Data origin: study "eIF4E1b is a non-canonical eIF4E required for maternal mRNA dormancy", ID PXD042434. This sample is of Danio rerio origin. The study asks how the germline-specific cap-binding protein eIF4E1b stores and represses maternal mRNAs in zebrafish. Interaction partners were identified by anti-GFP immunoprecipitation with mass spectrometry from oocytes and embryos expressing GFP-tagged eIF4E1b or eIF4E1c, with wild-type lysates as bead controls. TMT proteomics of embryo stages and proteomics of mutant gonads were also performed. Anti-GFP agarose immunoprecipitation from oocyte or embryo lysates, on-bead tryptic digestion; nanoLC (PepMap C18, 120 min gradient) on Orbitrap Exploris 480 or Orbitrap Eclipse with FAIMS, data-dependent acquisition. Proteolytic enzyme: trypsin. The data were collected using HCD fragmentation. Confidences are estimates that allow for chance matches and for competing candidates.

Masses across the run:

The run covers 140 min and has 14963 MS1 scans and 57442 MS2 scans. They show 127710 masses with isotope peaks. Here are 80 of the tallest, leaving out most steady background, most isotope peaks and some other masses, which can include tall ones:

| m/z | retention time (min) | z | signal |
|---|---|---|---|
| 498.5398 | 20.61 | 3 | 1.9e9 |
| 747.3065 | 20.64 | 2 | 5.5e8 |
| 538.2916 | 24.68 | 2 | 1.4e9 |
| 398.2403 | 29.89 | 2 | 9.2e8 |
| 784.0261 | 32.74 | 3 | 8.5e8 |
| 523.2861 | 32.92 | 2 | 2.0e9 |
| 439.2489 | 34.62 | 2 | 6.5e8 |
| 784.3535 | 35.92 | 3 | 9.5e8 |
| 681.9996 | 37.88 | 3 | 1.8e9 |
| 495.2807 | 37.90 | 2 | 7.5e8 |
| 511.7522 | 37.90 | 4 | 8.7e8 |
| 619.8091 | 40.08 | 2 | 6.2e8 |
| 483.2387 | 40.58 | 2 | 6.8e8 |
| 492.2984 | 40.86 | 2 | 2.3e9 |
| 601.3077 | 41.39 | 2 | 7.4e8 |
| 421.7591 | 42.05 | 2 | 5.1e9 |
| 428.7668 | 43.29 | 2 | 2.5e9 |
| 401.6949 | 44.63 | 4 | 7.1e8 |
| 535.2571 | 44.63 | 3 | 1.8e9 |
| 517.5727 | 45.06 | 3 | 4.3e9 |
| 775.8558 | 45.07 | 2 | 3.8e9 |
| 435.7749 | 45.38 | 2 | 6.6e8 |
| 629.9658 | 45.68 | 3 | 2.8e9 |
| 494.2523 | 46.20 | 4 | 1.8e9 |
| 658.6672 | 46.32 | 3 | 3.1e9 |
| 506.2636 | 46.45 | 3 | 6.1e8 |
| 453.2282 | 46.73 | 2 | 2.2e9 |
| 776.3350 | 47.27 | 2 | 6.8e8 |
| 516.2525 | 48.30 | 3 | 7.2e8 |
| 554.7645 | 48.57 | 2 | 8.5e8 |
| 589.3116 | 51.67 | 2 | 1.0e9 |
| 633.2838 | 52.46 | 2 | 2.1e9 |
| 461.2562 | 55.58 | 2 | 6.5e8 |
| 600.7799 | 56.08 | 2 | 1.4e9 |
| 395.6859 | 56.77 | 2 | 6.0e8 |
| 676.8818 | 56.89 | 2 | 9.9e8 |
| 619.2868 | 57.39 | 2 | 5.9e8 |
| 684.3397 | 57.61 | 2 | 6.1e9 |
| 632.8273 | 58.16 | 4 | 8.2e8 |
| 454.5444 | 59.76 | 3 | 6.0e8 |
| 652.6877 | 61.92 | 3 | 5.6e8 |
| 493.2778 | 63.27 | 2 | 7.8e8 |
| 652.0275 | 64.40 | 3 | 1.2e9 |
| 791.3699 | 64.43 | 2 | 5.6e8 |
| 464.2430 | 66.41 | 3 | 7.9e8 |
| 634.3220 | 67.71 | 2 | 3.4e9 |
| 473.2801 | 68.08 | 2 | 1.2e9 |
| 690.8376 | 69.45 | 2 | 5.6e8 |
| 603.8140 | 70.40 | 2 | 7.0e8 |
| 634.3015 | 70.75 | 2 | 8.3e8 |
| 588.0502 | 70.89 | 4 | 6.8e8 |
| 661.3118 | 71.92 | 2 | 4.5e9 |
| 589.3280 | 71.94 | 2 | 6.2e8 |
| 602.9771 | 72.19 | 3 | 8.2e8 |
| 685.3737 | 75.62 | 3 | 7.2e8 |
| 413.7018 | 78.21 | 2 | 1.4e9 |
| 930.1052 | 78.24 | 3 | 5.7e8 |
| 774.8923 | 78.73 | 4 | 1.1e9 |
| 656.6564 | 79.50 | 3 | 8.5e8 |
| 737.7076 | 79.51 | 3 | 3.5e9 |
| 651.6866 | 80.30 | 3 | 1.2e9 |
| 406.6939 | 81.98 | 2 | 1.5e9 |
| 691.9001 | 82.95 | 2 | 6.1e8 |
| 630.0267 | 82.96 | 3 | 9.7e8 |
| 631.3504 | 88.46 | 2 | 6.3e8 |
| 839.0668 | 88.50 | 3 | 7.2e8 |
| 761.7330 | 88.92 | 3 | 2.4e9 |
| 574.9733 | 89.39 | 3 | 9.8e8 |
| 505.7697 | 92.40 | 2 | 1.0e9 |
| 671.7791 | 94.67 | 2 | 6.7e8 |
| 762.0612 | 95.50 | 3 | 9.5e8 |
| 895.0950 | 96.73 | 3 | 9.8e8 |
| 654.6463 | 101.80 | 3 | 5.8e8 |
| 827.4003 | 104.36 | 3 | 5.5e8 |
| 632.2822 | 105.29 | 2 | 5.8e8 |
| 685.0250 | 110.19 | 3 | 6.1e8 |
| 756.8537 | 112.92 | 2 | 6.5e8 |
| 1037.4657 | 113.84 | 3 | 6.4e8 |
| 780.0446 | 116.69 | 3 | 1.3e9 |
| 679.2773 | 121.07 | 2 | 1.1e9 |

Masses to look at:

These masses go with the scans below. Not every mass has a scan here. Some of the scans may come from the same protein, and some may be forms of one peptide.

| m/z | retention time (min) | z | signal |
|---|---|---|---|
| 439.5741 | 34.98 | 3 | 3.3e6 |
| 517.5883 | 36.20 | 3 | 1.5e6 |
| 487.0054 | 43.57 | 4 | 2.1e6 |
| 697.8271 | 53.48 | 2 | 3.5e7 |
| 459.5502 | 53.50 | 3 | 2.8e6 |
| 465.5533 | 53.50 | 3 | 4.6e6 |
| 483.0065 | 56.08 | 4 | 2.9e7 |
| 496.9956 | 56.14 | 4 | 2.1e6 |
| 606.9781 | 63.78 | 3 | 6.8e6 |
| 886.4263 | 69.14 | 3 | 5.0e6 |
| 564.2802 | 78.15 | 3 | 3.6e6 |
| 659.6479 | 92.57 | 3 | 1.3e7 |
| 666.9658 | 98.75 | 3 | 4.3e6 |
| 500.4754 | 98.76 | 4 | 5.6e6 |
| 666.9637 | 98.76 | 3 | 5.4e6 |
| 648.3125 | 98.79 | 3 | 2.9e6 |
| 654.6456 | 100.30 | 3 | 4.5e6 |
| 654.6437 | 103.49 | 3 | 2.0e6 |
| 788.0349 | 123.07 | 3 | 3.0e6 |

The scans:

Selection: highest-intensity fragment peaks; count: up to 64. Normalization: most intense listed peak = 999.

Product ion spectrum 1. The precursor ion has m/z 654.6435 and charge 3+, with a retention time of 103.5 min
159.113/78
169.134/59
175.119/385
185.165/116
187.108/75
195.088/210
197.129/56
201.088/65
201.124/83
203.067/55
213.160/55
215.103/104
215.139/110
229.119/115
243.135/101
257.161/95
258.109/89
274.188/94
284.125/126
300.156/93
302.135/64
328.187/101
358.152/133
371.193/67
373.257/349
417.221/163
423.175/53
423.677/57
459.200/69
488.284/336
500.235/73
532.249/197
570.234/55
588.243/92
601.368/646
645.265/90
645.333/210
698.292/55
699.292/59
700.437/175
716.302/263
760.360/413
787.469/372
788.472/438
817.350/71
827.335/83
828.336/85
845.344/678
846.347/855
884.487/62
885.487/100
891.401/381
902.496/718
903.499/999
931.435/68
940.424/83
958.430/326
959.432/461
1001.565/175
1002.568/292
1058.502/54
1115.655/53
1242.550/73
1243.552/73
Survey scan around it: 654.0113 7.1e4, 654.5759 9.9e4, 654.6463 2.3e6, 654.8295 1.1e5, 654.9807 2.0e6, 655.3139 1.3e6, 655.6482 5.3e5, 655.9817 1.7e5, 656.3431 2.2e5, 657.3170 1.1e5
Candidate: LQ[Deamidated]QELEDTLMDLDNQR [fairly high, 95%]
Protein: Myosin-11a isoform X1 (myh11a, A0A8M9QFE6)
Explained peaks:
175.119,y1
215.139,a2
243.135,b2
371.193,b3
417.221,y3
500.235,b4
532.249,y4
645.333,y5
760.360,y6
891.401,y7
940.424,b8-H2O
958.430,b8

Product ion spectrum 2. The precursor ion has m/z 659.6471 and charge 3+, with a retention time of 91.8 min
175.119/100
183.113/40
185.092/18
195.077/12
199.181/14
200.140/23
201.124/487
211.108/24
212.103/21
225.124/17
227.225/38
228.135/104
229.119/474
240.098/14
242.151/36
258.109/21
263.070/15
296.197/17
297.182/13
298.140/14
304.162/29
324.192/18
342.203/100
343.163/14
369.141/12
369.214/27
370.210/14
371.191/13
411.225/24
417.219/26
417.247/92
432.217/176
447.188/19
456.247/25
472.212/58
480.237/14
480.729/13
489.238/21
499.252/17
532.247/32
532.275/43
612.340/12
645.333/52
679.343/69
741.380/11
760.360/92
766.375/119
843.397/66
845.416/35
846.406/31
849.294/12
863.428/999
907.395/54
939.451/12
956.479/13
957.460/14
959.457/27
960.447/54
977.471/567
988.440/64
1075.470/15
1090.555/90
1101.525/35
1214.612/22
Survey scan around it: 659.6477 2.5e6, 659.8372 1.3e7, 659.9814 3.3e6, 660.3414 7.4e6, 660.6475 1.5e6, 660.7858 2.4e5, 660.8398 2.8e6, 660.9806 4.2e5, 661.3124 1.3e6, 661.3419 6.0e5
Relative to scan 1, this peptide measures about 15.01 Da heavier. Recurring here: that scan's y1, y3, y4, y5 and y6.
Candidate: LQQELEDTLM[Oxidation]DLDNQR [fairly high, 90%]
Protein: Myosin-11a isoform X1 (myh11a, A0A8M9QFE6)
Explained peaks:
175.119,y1
225.124,b2-NH3
242.151,b2
370.210,b3
417.219,y3
499.252,b4
532.247,y4
612.340,b5
645.333,y5
741.380,b6
760.360,y6
843.397,y7-CH4SO
907.395,y7
939.451,b8-H2O
956.479,y8-CH4SO
957.460,b8
Likely also present: DLINPSFDLER, 2+, precursor 659.84. Ions: b2 229.119, y2 304.162, b3 342.203, y3 417.247, b4 456.247, y4 532.275, y5 679.343, y6 766.375, y7 863.428, y8 977.471, y9 1090.555

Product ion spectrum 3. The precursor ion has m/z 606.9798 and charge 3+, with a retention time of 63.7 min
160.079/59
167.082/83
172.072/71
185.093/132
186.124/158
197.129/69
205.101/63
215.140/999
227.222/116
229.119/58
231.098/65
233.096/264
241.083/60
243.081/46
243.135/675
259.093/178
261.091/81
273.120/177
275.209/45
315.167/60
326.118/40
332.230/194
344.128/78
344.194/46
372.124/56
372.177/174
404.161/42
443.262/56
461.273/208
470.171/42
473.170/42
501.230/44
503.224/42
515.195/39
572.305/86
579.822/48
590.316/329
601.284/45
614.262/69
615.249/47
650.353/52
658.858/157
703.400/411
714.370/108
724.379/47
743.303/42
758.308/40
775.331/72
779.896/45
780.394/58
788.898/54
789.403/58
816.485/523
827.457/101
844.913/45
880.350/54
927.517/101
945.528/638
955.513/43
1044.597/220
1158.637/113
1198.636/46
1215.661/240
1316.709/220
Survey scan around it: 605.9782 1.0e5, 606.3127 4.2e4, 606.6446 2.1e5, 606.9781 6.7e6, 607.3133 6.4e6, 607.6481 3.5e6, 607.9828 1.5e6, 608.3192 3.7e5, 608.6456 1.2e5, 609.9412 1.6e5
Candidate: LEEMTGNVELLEEGKK [high, 99%]
Protein: Myosin-11a isoform X1 (myh11a, A0A8M9QFE6)
Explained peaks:
172.072,GN internal
186.124,GK internal
205.101,MT-CO internal
215.140,a2
229.119,VE internal
231.098,EE-CO internal
233.096,MT internal
241.083,EE-H2O internal
243.081,EM-H2O internal
243.135,b2
259.093,EE internal
261.091,EM internal
273.120,TGN internal
275.209,y2
315.167,EGK internal
332.230,y3
372.177,b3
404.161,MTGN internal
443.262,y4-H2O
461.273,y4
572.305,y5-H2O
579.822,y10²⁺
590.316,y5
658.858,y12²⁺
703.400,y6
724.379,y13²⁺
758.308,b7-NH3
775.331,b7
779.896,y14-H2O²⁺
780.394,y14-NH3²⁺
788.898,y14²⁺
789.403,y14²⁺ isotope
816.485,y7
844.913,y15-NH3²⁺
927.517,y8-H2O
945.528,y8
1044.597,y9
1158.637,y10
1198.636,y11-NH3
1215.661,y11
1316.709,y12
Likely also present: KLEDDILIM[Oxidation]DDQNNK, 3+, precursor 607.29. Ions: b5 601.284, b6 714.370, b7 827.457, y7 880.350

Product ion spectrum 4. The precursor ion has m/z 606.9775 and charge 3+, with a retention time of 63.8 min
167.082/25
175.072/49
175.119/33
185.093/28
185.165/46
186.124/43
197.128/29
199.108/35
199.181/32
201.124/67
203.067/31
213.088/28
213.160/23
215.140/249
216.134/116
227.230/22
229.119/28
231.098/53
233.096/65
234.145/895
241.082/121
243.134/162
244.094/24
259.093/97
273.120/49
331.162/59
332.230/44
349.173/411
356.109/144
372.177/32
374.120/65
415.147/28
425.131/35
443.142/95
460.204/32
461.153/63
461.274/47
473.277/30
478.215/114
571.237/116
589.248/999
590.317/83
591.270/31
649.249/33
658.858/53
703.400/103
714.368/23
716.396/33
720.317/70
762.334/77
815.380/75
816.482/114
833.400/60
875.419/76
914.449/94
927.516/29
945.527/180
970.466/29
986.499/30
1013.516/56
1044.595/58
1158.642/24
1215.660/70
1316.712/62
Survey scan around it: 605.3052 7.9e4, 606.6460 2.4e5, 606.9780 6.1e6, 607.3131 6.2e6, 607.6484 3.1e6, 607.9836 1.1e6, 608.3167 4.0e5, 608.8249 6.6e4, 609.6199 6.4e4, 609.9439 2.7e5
Same precursor as scan 3 and at about the same time. Shared peaks include that scan's y6, y7, y8, y9, y10, y11, y12 and y12²⁺.
Candidate: LEEMTGNVELLEEGKK [high, 99%]
Protein: Myosin-11a isoform X1 (myh11a, A0A8M9QFE6)
Explained peaks:
215.140,a2
243.134,b2
273.120,TGN internal
332.230,y3
372.177,b3
461.274,y4
590.317,y5
658.858,y12²⁺
703.400,y6
816.482,y7
927.516,y8-H2O
945.527,y8
1044.595,y9
1158.642,y10
1215.660,y11
1316.712,y12
Likely also present: KM[Oxidation]EEDILLLEDQNSK, 3+, precursor 607.64. Ions: y2 234.145, b5 649.249, y6 720.317, b6 762.334, y7 833.400, b7 875.419

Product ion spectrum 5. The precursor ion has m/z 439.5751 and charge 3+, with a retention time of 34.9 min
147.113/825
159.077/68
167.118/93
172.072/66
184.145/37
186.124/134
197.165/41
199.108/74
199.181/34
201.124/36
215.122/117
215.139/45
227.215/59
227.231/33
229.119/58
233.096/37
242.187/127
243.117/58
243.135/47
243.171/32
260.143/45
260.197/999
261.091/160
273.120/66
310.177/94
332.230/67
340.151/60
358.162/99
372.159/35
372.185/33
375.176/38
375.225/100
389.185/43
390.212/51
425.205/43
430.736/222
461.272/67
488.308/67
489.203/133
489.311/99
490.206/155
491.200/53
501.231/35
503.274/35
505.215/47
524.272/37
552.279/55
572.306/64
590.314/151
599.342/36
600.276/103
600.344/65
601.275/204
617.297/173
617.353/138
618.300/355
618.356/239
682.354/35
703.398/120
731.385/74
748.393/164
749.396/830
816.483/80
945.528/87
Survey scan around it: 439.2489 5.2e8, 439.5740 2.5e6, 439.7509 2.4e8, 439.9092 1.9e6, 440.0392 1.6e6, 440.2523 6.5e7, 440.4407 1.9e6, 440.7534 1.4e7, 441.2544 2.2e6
Compared with scan 4, the neutral mass is about 502.21 Da lighter. The peaks in common include that scan's y3, y4, y5, y6, y7 and y8.
Candidate: TGNVELLEEGKK [high, 99%]
Protein: Myosin-11a isoform X1 (myh11a, A0A8M9QFE6)
Explained peaks:
147.113,y1
159.077,b2
273.120,b3
332.230,y3
372.185,b4
461.272,y4
501.231,b5
572.306,y5-H2O
590.314,y5
703.398,y6
816.483,y7
945.528,y8

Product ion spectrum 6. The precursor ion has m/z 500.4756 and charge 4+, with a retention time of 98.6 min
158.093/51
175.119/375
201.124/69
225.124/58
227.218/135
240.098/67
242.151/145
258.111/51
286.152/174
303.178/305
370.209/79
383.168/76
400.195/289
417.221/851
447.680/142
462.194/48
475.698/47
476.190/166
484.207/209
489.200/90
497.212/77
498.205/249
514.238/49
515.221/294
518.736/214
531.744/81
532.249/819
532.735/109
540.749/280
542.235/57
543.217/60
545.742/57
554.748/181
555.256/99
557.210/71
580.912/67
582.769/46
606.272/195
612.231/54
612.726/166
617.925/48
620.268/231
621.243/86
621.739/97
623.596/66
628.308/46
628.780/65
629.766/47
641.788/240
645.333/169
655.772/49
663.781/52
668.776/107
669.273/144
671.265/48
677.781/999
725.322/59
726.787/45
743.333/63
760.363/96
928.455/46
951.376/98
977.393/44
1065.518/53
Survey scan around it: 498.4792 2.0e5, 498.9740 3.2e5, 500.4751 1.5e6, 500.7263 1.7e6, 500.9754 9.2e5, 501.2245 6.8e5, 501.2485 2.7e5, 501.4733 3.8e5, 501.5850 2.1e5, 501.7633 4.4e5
Against scan 2, the neutral mass is about 21.95 Da heavier. Shared peaks include scan 2's b2, b3, y1, y3, y4, y5 and y6.
Candidate: LQQELEDTLMDLDNQR + a calcium ion in place of two protons (+37.947 Da) (site open) [fairly high, 90%]
Protein: Myosin-11a isoform X1 (myh11a, A0A8M9QFE6)
Explained peaks:
158.093,y1-NH3
175.119,y1
225.124,b2-NH3
242.151,b2
286.152,y2-NH3
303.178,y2
370.209,b3
400.195,y3-NH3
417.221,y3
514.238,y4-H2O
515.221,y4-NH3
532.249,y4
628.308,y5-NH3
645.333,y5
743.333,y6-NH3
760.363,y6
977.393,b8-H2O

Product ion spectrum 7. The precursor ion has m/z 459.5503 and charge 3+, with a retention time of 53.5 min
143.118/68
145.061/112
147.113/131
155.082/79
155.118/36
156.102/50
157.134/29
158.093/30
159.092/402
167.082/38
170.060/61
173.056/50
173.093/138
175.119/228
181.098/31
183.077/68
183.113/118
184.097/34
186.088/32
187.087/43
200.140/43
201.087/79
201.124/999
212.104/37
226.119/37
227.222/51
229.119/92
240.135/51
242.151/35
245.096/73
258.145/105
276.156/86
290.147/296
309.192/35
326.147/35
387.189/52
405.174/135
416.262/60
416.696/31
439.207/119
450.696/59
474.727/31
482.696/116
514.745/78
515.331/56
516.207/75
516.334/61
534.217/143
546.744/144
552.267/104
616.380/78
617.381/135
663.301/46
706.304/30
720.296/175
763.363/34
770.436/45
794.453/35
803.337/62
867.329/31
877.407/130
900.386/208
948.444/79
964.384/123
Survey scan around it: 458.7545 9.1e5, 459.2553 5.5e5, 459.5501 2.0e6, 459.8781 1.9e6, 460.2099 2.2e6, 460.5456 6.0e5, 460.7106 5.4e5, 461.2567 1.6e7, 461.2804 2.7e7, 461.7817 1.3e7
Candidate: DLEAANT[Dehydrated]QFEEK [fairly high, 90%]
Protein: Myosin-11a isoform X1 (myh11a, A0A8M9QFE6)
Explained peaks:
147.113,y1
201.124,a2
229.119,b2
258.145,y2-H2O
276.156,y2
326.147,NT[Dehydrated]Q internal
387.189,y3-H2O
439.207,y7²⁺
474.727,y8²⁺
534.217,QFEE internal
552.267,y4
663.301,y5-NH3
763.363,y6
877.407,y7
948.444,y8

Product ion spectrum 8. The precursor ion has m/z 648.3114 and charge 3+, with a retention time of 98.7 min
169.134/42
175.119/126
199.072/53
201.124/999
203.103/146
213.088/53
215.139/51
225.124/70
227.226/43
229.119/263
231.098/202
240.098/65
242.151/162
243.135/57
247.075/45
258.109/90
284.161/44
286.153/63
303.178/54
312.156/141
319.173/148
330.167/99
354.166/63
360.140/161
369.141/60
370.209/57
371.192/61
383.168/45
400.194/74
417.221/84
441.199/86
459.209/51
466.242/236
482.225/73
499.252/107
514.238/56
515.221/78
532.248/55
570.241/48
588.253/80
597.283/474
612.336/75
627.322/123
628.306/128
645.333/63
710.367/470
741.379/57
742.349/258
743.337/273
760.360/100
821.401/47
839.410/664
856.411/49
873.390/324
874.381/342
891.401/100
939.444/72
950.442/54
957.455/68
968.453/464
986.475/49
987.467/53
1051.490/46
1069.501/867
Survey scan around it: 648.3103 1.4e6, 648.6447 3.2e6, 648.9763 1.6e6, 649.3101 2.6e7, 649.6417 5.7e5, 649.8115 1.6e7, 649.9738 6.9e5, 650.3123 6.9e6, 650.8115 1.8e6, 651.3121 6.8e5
Candidate: not identified

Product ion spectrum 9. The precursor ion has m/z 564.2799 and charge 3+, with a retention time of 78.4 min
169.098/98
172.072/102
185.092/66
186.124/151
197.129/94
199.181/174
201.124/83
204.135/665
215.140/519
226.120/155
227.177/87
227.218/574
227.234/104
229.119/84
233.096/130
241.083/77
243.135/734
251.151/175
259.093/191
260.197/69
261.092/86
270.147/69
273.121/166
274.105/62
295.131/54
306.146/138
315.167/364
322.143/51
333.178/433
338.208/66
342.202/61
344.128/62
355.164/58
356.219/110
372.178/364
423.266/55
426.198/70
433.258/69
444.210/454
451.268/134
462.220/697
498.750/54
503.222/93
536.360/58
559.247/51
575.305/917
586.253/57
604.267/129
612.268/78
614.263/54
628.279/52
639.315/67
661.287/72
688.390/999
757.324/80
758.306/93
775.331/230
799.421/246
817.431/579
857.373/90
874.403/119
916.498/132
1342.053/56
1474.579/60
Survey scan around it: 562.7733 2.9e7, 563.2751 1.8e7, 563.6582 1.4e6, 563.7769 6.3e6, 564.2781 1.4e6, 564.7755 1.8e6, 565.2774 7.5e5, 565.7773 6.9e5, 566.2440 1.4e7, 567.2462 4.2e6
Relative to scan 4, this peptide measures about 128.09 Da lighter. The peaks in common include that scan's b2 and b3. Moved by the same mass: scan 4's y3 to 204.135 (y2 here), y4 to 333.178 (y3 here), y5 to 462.220 (y4 here), y6 to 575.305 (y5 here), y7 to 688.390 (y6 here).
Candidate: LEEMTGNVELLEEGK [high, 99%]
Protein: Myosin-11a isoform X1 (myh11a, A0A8M9QFE6)
Explained peaks:
172.072,GN internal
186.124,y2-H2O
199.181,LL-CO internal
201.124,VE-CO internal
204.135,y2
215.140,a2
227.177,LL internal
229.119,VE internal
233.096,MT internal
241.083,EE-H2O internal
243.135,b2
259.093,EE internal
261.092,EM internal
273.121,TGN internal
315.167,y3-H2O
333.178,y3
338.208,ELL-H2O internal
342.202,VEL internal
356.219,ELL internal
372.178,b3
444.210,y4-H2O
462.220,y4
503.222,b4
575.305,y5
586.253,b5-H2O
604.267,b5
661.287,b6
688.390,y6
757.324,b7-H2O
758.306,b7-NH3
775.331,b7
799.421,y7-H2O
817.431,y7
857.373,b8-NH3
874.403,b8
916.498,y8

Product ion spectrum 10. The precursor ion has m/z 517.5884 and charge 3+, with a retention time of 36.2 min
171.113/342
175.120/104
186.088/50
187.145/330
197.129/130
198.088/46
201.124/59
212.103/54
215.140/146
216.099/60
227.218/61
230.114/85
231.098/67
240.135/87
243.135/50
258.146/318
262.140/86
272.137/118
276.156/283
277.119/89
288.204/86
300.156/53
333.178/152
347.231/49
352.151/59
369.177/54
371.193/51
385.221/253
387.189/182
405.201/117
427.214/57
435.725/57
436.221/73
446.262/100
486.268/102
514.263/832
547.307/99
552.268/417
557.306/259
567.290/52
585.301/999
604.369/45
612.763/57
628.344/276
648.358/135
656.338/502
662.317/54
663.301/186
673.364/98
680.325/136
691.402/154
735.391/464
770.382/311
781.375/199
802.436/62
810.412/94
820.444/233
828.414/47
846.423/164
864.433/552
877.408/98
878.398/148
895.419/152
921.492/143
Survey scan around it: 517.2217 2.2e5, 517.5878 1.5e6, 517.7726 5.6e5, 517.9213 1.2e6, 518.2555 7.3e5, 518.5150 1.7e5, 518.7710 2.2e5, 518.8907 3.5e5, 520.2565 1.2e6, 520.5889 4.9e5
Candidate: RDLEAANTQFEEK [high, 99%]
Protein: Myosin-11a isoform X1 (myh11a, A0A8M9QFE6)
Explained peaks:
186.088,AN internal
198.088,NT-H2O internal
212.103,TQ-H2O internal
215.140,LE-CO internal
216.099,NT internal
230.114,TQ internal
243.135,LE internal
258.146,y2-H2O
272.137,b2
276.156,y2
277.119,FE internal
385.221,b3
387.189,y3-H2O
405.201,y3
427.214,b8-H2O²⁺
436.221,b8²⁺
486.268,a4
514.263,b4
552.268,y4
557.306,a5
567.290,b5-H2O
585.301,b5
628.344,a6
656.338,b6
662.317,y5-H2O
663.301,y5-NH3
680.325,y5
770.382,b7
781.375,y6
877.408,y7-H2O
878.398,y7-NH3
895.419,y7

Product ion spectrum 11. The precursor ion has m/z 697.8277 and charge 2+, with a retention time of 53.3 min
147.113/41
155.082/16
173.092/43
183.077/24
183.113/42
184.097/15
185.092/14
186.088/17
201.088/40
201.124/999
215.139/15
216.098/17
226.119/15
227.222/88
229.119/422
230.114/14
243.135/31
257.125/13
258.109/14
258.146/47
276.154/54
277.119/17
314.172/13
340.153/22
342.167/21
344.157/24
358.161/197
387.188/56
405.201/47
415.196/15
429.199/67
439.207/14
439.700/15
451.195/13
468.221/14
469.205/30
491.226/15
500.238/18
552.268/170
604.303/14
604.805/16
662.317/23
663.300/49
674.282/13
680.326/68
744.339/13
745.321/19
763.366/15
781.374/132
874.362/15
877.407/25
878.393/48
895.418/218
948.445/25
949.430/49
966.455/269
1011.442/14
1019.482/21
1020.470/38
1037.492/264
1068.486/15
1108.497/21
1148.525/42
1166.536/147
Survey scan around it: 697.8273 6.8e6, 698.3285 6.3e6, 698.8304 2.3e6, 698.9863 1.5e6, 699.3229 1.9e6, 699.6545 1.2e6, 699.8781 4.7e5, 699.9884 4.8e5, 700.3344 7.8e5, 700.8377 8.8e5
Against scan 7, this peptide measures about 18.01 Da heavier. Recurring here: that scan's b2, y1, y2 and y4. Shifted by that mass: that scan's y6 to 781.374, y7 to 895.418, y8 to 966.455.
Candidate: DLEAANTQFEEK [high, 99%]
Protein: Myosin-11a isoform X1 (myh11a, A0A8M9QFE6)
Explained peaks:
147.113,y1
173.092,EA-CO internal
183.077,EA-H2O internal
186.088,AN internal
201.088,EA internal
201.124,a2
215.139,LE-CO internal
216.098,NT internal
229.119,b2
230.114,TQ internal
243.135,LE internal
257.125,AAN internal
258.146,y2-H2O
276.154,y2
277.119,FE internal
314.172,LEA internal
340.153,b3-H2O
344.157,NTQ internal
358.161,b3
387.188,y3-H2O
405.201,y3
415.196,ANTQ internal
429.199,b4
439.207,y7-H2O²⁺
439.700,y7-NH3²⁺
491.226,NTQF internal
500.238,b5
552.268,y4
662.317,y5-H2O
663.300,y5-NH3
680.326,y5
763.366,y6-H2O
781.374,y6
877.407,y7-H2O
878.393,y7-NH3
895.418,y7
948.445,y8-H2O
949.430,y8-NH3
966.455,y8
1019.482,y9-H2O
1020.470,y9-NH3
1037.492,y9
1148.525,y10-H2O
1166.536,y10

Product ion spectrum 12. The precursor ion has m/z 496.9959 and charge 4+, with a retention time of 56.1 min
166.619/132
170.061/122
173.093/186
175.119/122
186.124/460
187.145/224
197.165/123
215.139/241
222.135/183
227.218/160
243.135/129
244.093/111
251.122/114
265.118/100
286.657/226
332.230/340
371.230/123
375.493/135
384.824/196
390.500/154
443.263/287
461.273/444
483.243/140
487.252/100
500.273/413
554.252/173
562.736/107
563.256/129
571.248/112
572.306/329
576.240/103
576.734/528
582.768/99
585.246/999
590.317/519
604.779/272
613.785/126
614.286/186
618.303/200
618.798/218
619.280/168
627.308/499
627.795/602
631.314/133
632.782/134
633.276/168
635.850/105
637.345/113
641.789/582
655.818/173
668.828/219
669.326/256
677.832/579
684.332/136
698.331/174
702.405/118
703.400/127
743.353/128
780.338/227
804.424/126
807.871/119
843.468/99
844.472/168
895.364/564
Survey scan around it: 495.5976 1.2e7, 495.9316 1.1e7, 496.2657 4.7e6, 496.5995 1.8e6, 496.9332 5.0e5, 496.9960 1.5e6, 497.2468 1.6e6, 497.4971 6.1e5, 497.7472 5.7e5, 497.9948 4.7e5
Relative to scan 3, this peptide measures about 166.04 Da heavier. The peaks in common include that scan's y3, y4, y5 and y6.
Candidate: KLEEMTGNVELLEEGKK with a calcium ion in place of two protons (+37.947 Da) (unlocalised) [fairly high, 90%]
Protein: Myosin-11a isoform X1 (myh11a, A0A8M9QFE6)
Explained peaks:
166.619,y3²⁺
186.124,GK internal
215.139,LE-CO internal
222.135,y4-H2O²⁺
243.135,LE internal
286.657,y5-H2O²⁺
332.230,y3
371.230,b3
443.263,y4-H2O
461.273,y4
483.243,b4-NH3
500.273,b4
572.306,y5-H2O
576.240,b10-H2O²⁺
576.734,b10-NH3²⁺
585.246,b10²⁺
590.317,y5
614.286,b5-NH3
618.303,y11-H2O²⁺
618.798,y11-NH3²⁺
627.308,y11²⁺
631.314,b5
632.782,b11-H2O²⁺
633.276,b11-NH3²⁺
641.789,b11²⁺
668.828,y12-H2O²⁺
669.326,y12-H2O²⁺ isotope
677.832,y12²⁺
698.331,b12²⁺
703.400,y6
743.353,y13²⁺
807.871,y14²⁺

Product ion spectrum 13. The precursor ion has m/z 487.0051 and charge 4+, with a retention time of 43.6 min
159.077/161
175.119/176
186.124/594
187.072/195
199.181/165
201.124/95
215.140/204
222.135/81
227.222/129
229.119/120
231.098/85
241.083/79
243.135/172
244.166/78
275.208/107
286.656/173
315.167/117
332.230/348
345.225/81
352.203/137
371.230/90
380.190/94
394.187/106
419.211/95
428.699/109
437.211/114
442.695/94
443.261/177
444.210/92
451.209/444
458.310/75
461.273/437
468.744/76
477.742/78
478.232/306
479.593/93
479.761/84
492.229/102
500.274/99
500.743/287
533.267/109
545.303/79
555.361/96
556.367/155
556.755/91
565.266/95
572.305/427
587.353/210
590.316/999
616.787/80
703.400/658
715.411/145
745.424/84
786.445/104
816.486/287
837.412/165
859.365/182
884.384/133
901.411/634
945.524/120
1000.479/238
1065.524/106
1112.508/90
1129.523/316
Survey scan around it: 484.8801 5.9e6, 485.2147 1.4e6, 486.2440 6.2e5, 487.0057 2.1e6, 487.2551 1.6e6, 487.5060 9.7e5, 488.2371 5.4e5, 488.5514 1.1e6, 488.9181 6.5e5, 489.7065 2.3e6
Relative to scan 12, the neutral mass is about 39.96 Da lighter. Shared peaks include that scan's b3, b4, y3, y4, y5 and y6. Shifted by that mass, divided by the ion's charge: that scan's b10²⁺ to 565.266.
Candidate: KLEEM[Oxidation]T[Dehydrated]GNVELLEEGKK [fairly high, 85%]; or something else [very low, 15%]
Protein: Myosin-11a isoform X1 (myh11a, A0A8M9QFE6)
Explained peaks:
159.077,EG-CO internal
186.124,GK internal
187.072,EG internal
201.124,VE-CO internal
215.140,LE-CO internal
222.135,y4-H2O²⁺
229.119,VE internal
243.135,LE internal
275.208,y2
286.656,y5-H2O²⁺
315.167,EGK internal
332.230,y3
352.203,y6²⁺
371.230,b3
394.187,b7²⁺
442.695,b8-NH3²⁺
443.261,y4-H2O
444.210,EEGK internal
451.209,b8²⁺
461.273,y4
492.229,b9-NH3²⁺
500.274,b4
500.743,b9²⁺
556.755,b10-NH3²⁺
565.266,b10²⁺
572.305,y5-H2O
590.316,y5
703.400,y6
816.486,y7
837.412,b8-CH4SO
884.384,b8-NH3
901.411,b8
945.524,y8
1000.479,b9
1065.524,b10-CH4SO
1129.523,b10

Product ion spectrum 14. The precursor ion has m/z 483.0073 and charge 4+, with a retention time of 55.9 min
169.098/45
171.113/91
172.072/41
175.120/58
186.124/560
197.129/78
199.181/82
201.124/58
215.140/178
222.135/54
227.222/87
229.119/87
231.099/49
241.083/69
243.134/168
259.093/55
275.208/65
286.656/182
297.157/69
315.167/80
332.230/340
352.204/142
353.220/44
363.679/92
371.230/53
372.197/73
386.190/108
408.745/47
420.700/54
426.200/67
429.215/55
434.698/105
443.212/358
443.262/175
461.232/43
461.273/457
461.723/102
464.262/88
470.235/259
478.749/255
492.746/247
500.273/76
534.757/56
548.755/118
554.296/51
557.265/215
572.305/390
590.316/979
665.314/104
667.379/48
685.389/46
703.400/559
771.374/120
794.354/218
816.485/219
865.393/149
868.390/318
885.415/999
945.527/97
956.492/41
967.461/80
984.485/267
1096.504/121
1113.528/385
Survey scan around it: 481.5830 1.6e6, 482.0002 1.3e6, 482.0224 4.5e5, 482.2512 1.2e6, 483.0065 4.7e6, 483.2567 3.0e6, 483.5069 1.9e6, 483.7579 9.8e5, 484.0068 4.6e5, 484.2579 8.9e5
Compared with scan 13, this peptide measures about 15.99 Da lighter. The peaks in common include scan 13's y2, y3, y4, y5, y6, y6²⁺, y7 and y8. Shifted by that mass, divided by the ion's charge: scan 13's b7²⁺ to 386.190, b8 to 885.415, b8²⁺ to 443.212, b9 to 984.485, b9²⁺ to 492.746.
Candidate: KLEEMT[Dehydrated]GNVELLEEGKK [medium, 80%]; or something else [very low, 20%]
Protein: Myosin-11a isoform X1 (myh11a, A0A8M9QFE6), if the peptide is right
Explained peaks:
172.072,GN internal
186.124,GK internal
201.124,VE-CO internal
215.140,LE-CO internal
222.135,y4-H2O²⁺
229.119,VE internal
231.099,EE-CO internal
241.083,EE-H2O internal
243.134,LE internal
259.093,EE internal
275.208,y2
286.656,y5-H2O²⁺
297.157,EGK-H2O internal
315.167,EGK internal
332.230,y3
352.204,y6²⁺
353.220,b3-H2O
371.230,b3
386.190,b7²⁺
408.745,y7²⁺
434.698,b8-NH3²⁺
443.212,b8²⁺
443.262,y4-H2O
461.273,y4
464.262,y8-H2O²⁺
478.749,p-NH3⁴⁺
492.746,b9²⁺
500.273,b4
548.755,b10-NH3²⁺
557.265,b10²⁺
572.305,y5-H2O
590.316,y5
685.389,y6-H2O
703.400,y6
771.374,b7
816.485,y7
868.390,b8-NH3
885.415,b8
945.527,y8
956.492,a9
967.461,b9-NH3
984.485,b9
1096.504,b10-NH3
1113.528,b10

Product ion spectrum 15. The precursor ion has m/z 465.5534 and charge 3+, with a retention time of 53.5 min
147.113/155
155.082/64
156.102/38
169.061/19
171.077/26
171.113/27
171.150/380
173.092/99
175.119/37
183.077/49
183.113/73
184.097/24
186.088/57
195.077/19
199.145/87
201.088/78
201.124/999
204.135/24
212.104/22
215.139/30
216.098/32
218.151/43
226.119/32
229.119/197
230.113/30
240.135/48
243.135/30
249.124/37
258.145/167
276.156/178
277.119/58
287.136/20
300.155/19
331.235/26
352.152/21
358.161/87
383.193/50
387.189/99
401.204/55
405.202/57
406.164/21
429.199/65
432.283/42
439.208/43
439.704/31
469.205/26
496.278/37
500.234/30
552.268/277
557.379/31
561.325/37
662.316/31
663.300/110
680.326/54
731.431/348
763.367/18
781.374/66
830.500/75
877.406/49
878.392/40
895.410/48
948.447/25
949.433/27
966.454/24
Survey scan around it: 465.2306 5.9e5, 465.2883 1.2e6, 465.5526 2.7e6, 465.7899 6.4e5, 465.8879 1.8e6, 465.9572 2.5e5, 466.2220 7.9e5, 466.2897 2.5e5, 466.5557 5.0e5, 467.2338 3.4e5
The same neutral mass as scan 11, in a different charge state and at about the same time. The peaks in common include scan 11's y1, y2, y3, y4, y5, y6, y7 and y8.
Candidate: DLEAANTQFEEK [high, 99%]
Protein: Myosin-11a isoform X1 (myh11a, A0A8M9QFE6)
Explained peaks:
147.113,y1
173.092,EA-CO internal
183.077,EA-H2O internal
186.088,AN internal
201.088,EA internal
201.124,a2
212.104,TQ-H2O internal
215.139,LE-CO internal
216.098,NT internal
229.119,b2
230.113,TQ internal
243.135,LE internal
249.124,FE-CO internal
258.145,y2-H2O
276.156,y2
277.119,FE internal
287.136,ANT internal
358.161,b3
387.189,y3-H2O
401.204,a4
405.202,y3
406.164,FEE internal
429.199,b4
439.208,y7-H2O²⁺
439.704,y7-NH3²⁺
500.234,b5
552.268,y4
662.316,y5-H2O
663.300,y5-NH3
680.326,y5
763.367,y6-H2O
781.374,y6
877.406,y7-H2O
878.392,y7-NH3
895.410,y7
948.447,y8-H2O
949.433,y8-NH3
966.454,y8
Likely also present: VVGLETIAK, 2+, precursor 465.29. Ions: b2 199.145, y2 218.151, y3 331.235, y4 432.283, y5 561.325, y7 731.431, y8 830.500

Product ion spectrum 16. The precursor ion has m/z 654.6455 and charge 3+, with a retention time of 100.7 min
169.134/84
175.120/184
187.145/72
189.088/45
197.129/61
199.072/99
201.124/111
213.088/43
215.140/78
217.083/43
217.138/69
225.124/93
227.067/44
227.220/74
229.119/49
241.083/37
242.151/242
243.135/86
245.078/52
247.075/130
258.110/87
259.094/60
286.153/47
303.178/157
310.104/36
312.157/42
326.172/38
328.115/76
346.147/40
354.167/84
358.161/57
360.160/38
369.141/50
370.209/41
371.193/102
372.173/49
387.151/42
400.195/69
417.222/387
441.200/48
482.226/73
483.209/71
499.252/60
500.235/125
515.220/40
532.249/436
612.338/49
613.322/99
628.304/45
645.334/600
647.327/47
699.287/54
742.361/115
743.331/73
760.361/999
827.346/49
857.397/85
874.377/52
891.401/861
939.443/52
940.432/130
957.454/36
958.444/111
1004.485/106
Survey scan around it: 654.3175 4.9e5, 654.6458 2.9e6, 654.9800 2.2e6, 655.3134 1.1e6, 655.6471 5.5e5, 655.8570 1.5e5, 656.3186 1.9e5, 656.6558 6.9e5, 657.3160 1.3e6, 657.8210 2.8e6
Same precursor as scan 1, but 3 min earlier. A modification may sit on another residue here, which would move the fragments between the two sites. The peaks in common include scan 1's b4, b8, y1, y3, y4, y5, y6 and y7.
Candidate: LQQ[Deamidated]ELEDTLMDLDNQR [fairly high, 90%]; or LQ[Deamidated]QELEDTLMDLDNQR [very low, 10%]
The peaks do not settle the modification site.
Protein: Myosin-11a isoform X1 (myh11a, A0A8M9QFE6)
Explained peaks, assuming the first:
175.120,y1
187.145,TL-CO internal
189.088,DT-CO internal
197.129,TL-H2O internal
199.072,DT-H2O internal
201.124,DL-CO internal
215.140,TL internal
217.083,DT internal
225.124,b2-NH3
227.067,ED-H2O internal
229.119,DL internal
241.083,Q[Deamidated]E-H2O internal
242.151,b2
243.135,EL internal
245.078,ED internal
247.075,MD internal
258.110,QQ[Deamidated] internal
259.094,Q[Deamidated]E internal
286.153,y2-NH3
303.178,y2
354.167,b3-NH3
358.161,LED internal
360.160,LMD internal
369.141,QQ[Deamidated]E-H2O internal
371.193,b3
372.173,y6-NH3²⁺
387.151,QQ[Deamidated]E internal
400.195,y3-NH3
417.222,y3
482.226,b4-H2O
483.209,b4-NH3
500.235,b4
515.220,y4-NH3
532.249,y4
613.322,b5
628.304,y5-NH3
645.334,y5
742.361,b6
743.331,y6-NH3
760.361,y6
857.397,b7
874.377,y7-NH3
891.401,y7
940.432,b8-H2O
958.444,b8
1004.485,y8

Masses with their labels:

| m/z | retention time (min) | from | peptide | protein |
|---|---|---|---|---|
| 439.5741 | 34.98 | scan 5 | TGNVELLEEGKK | myh11a |
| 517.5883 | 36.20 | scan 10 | RDLEAANTQFEEK | myh11a |
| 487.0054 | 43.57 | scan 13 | KLEEM[Oxidation]T[Dehydrated]GNVELLEEGKK | myh11a |
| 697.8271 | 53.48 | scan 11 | DLEAANTQFEEK | myh11a |
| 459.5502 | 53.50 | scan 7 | DLEAANT[Dehydrated]QFEEK | myh11a |
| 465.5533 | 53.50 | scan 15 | DLEAANTQFEEK | myh11a |
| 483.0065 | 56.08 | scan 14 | KLEEMT[Dehydrated]GNVELLEEGKK (uncertain) | myh11a, if the peptide is right |
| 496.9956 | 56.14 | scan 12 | KLEEMTGNVELLEEGKK with a calcium ion in place of two protons (+37.947 Da); the site is not settled | myh11a |
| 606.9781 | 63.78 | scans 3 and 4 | LEEMTGNVELLEEGKK | myh11a |
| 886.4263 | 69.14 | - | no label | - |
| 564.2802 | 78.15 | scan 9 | LEEMTGNVELLEEGK | myh11a |
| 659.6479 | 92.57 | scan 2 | LQQELEDTLM[Oxidation]DLDNQR | myh11a |
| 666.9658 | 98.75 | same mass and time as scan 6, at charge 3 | LQQELEDTLMDLDNQR with a calcium ion in place of two protons (+37.947 Da); the site is not settled | myh11a |
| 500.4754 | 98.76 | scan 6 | LQQELEDTLMDLDNQR with a calcium ion in place of two protons (+37.947 Da) (unlocalised) | myh11a |
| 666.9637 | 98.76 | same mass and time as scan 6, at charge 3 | LQQELEDTLMDLDNQR, carrying a calcium ion in place of two protons (+37.947 Da) at an undetermined site | myh11a |
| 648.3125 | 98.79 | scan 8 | no label | - |
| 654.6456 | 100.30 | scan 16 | LQQ[Deamidated]ELEDTLMDLDNQR (site uncertain) | myh11a |
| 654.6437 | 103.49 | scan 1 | LQ[Deamidated]QELEDTLMDLDNQR | myh11a |
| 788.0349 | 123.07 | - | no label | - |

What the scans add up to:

- Scans 1, 2, 3, 4, 5, 6, 7, 9, 10, 11, 12, 13, 15 and 16: 7 peptides of Myosin-11a isoform X1 (myh11a, A0A8M9QFE6). These scans cover residues 1386-1402, 1406-1418 and 1432-1447 of its 1983 residues. Scan 14 may belong here too.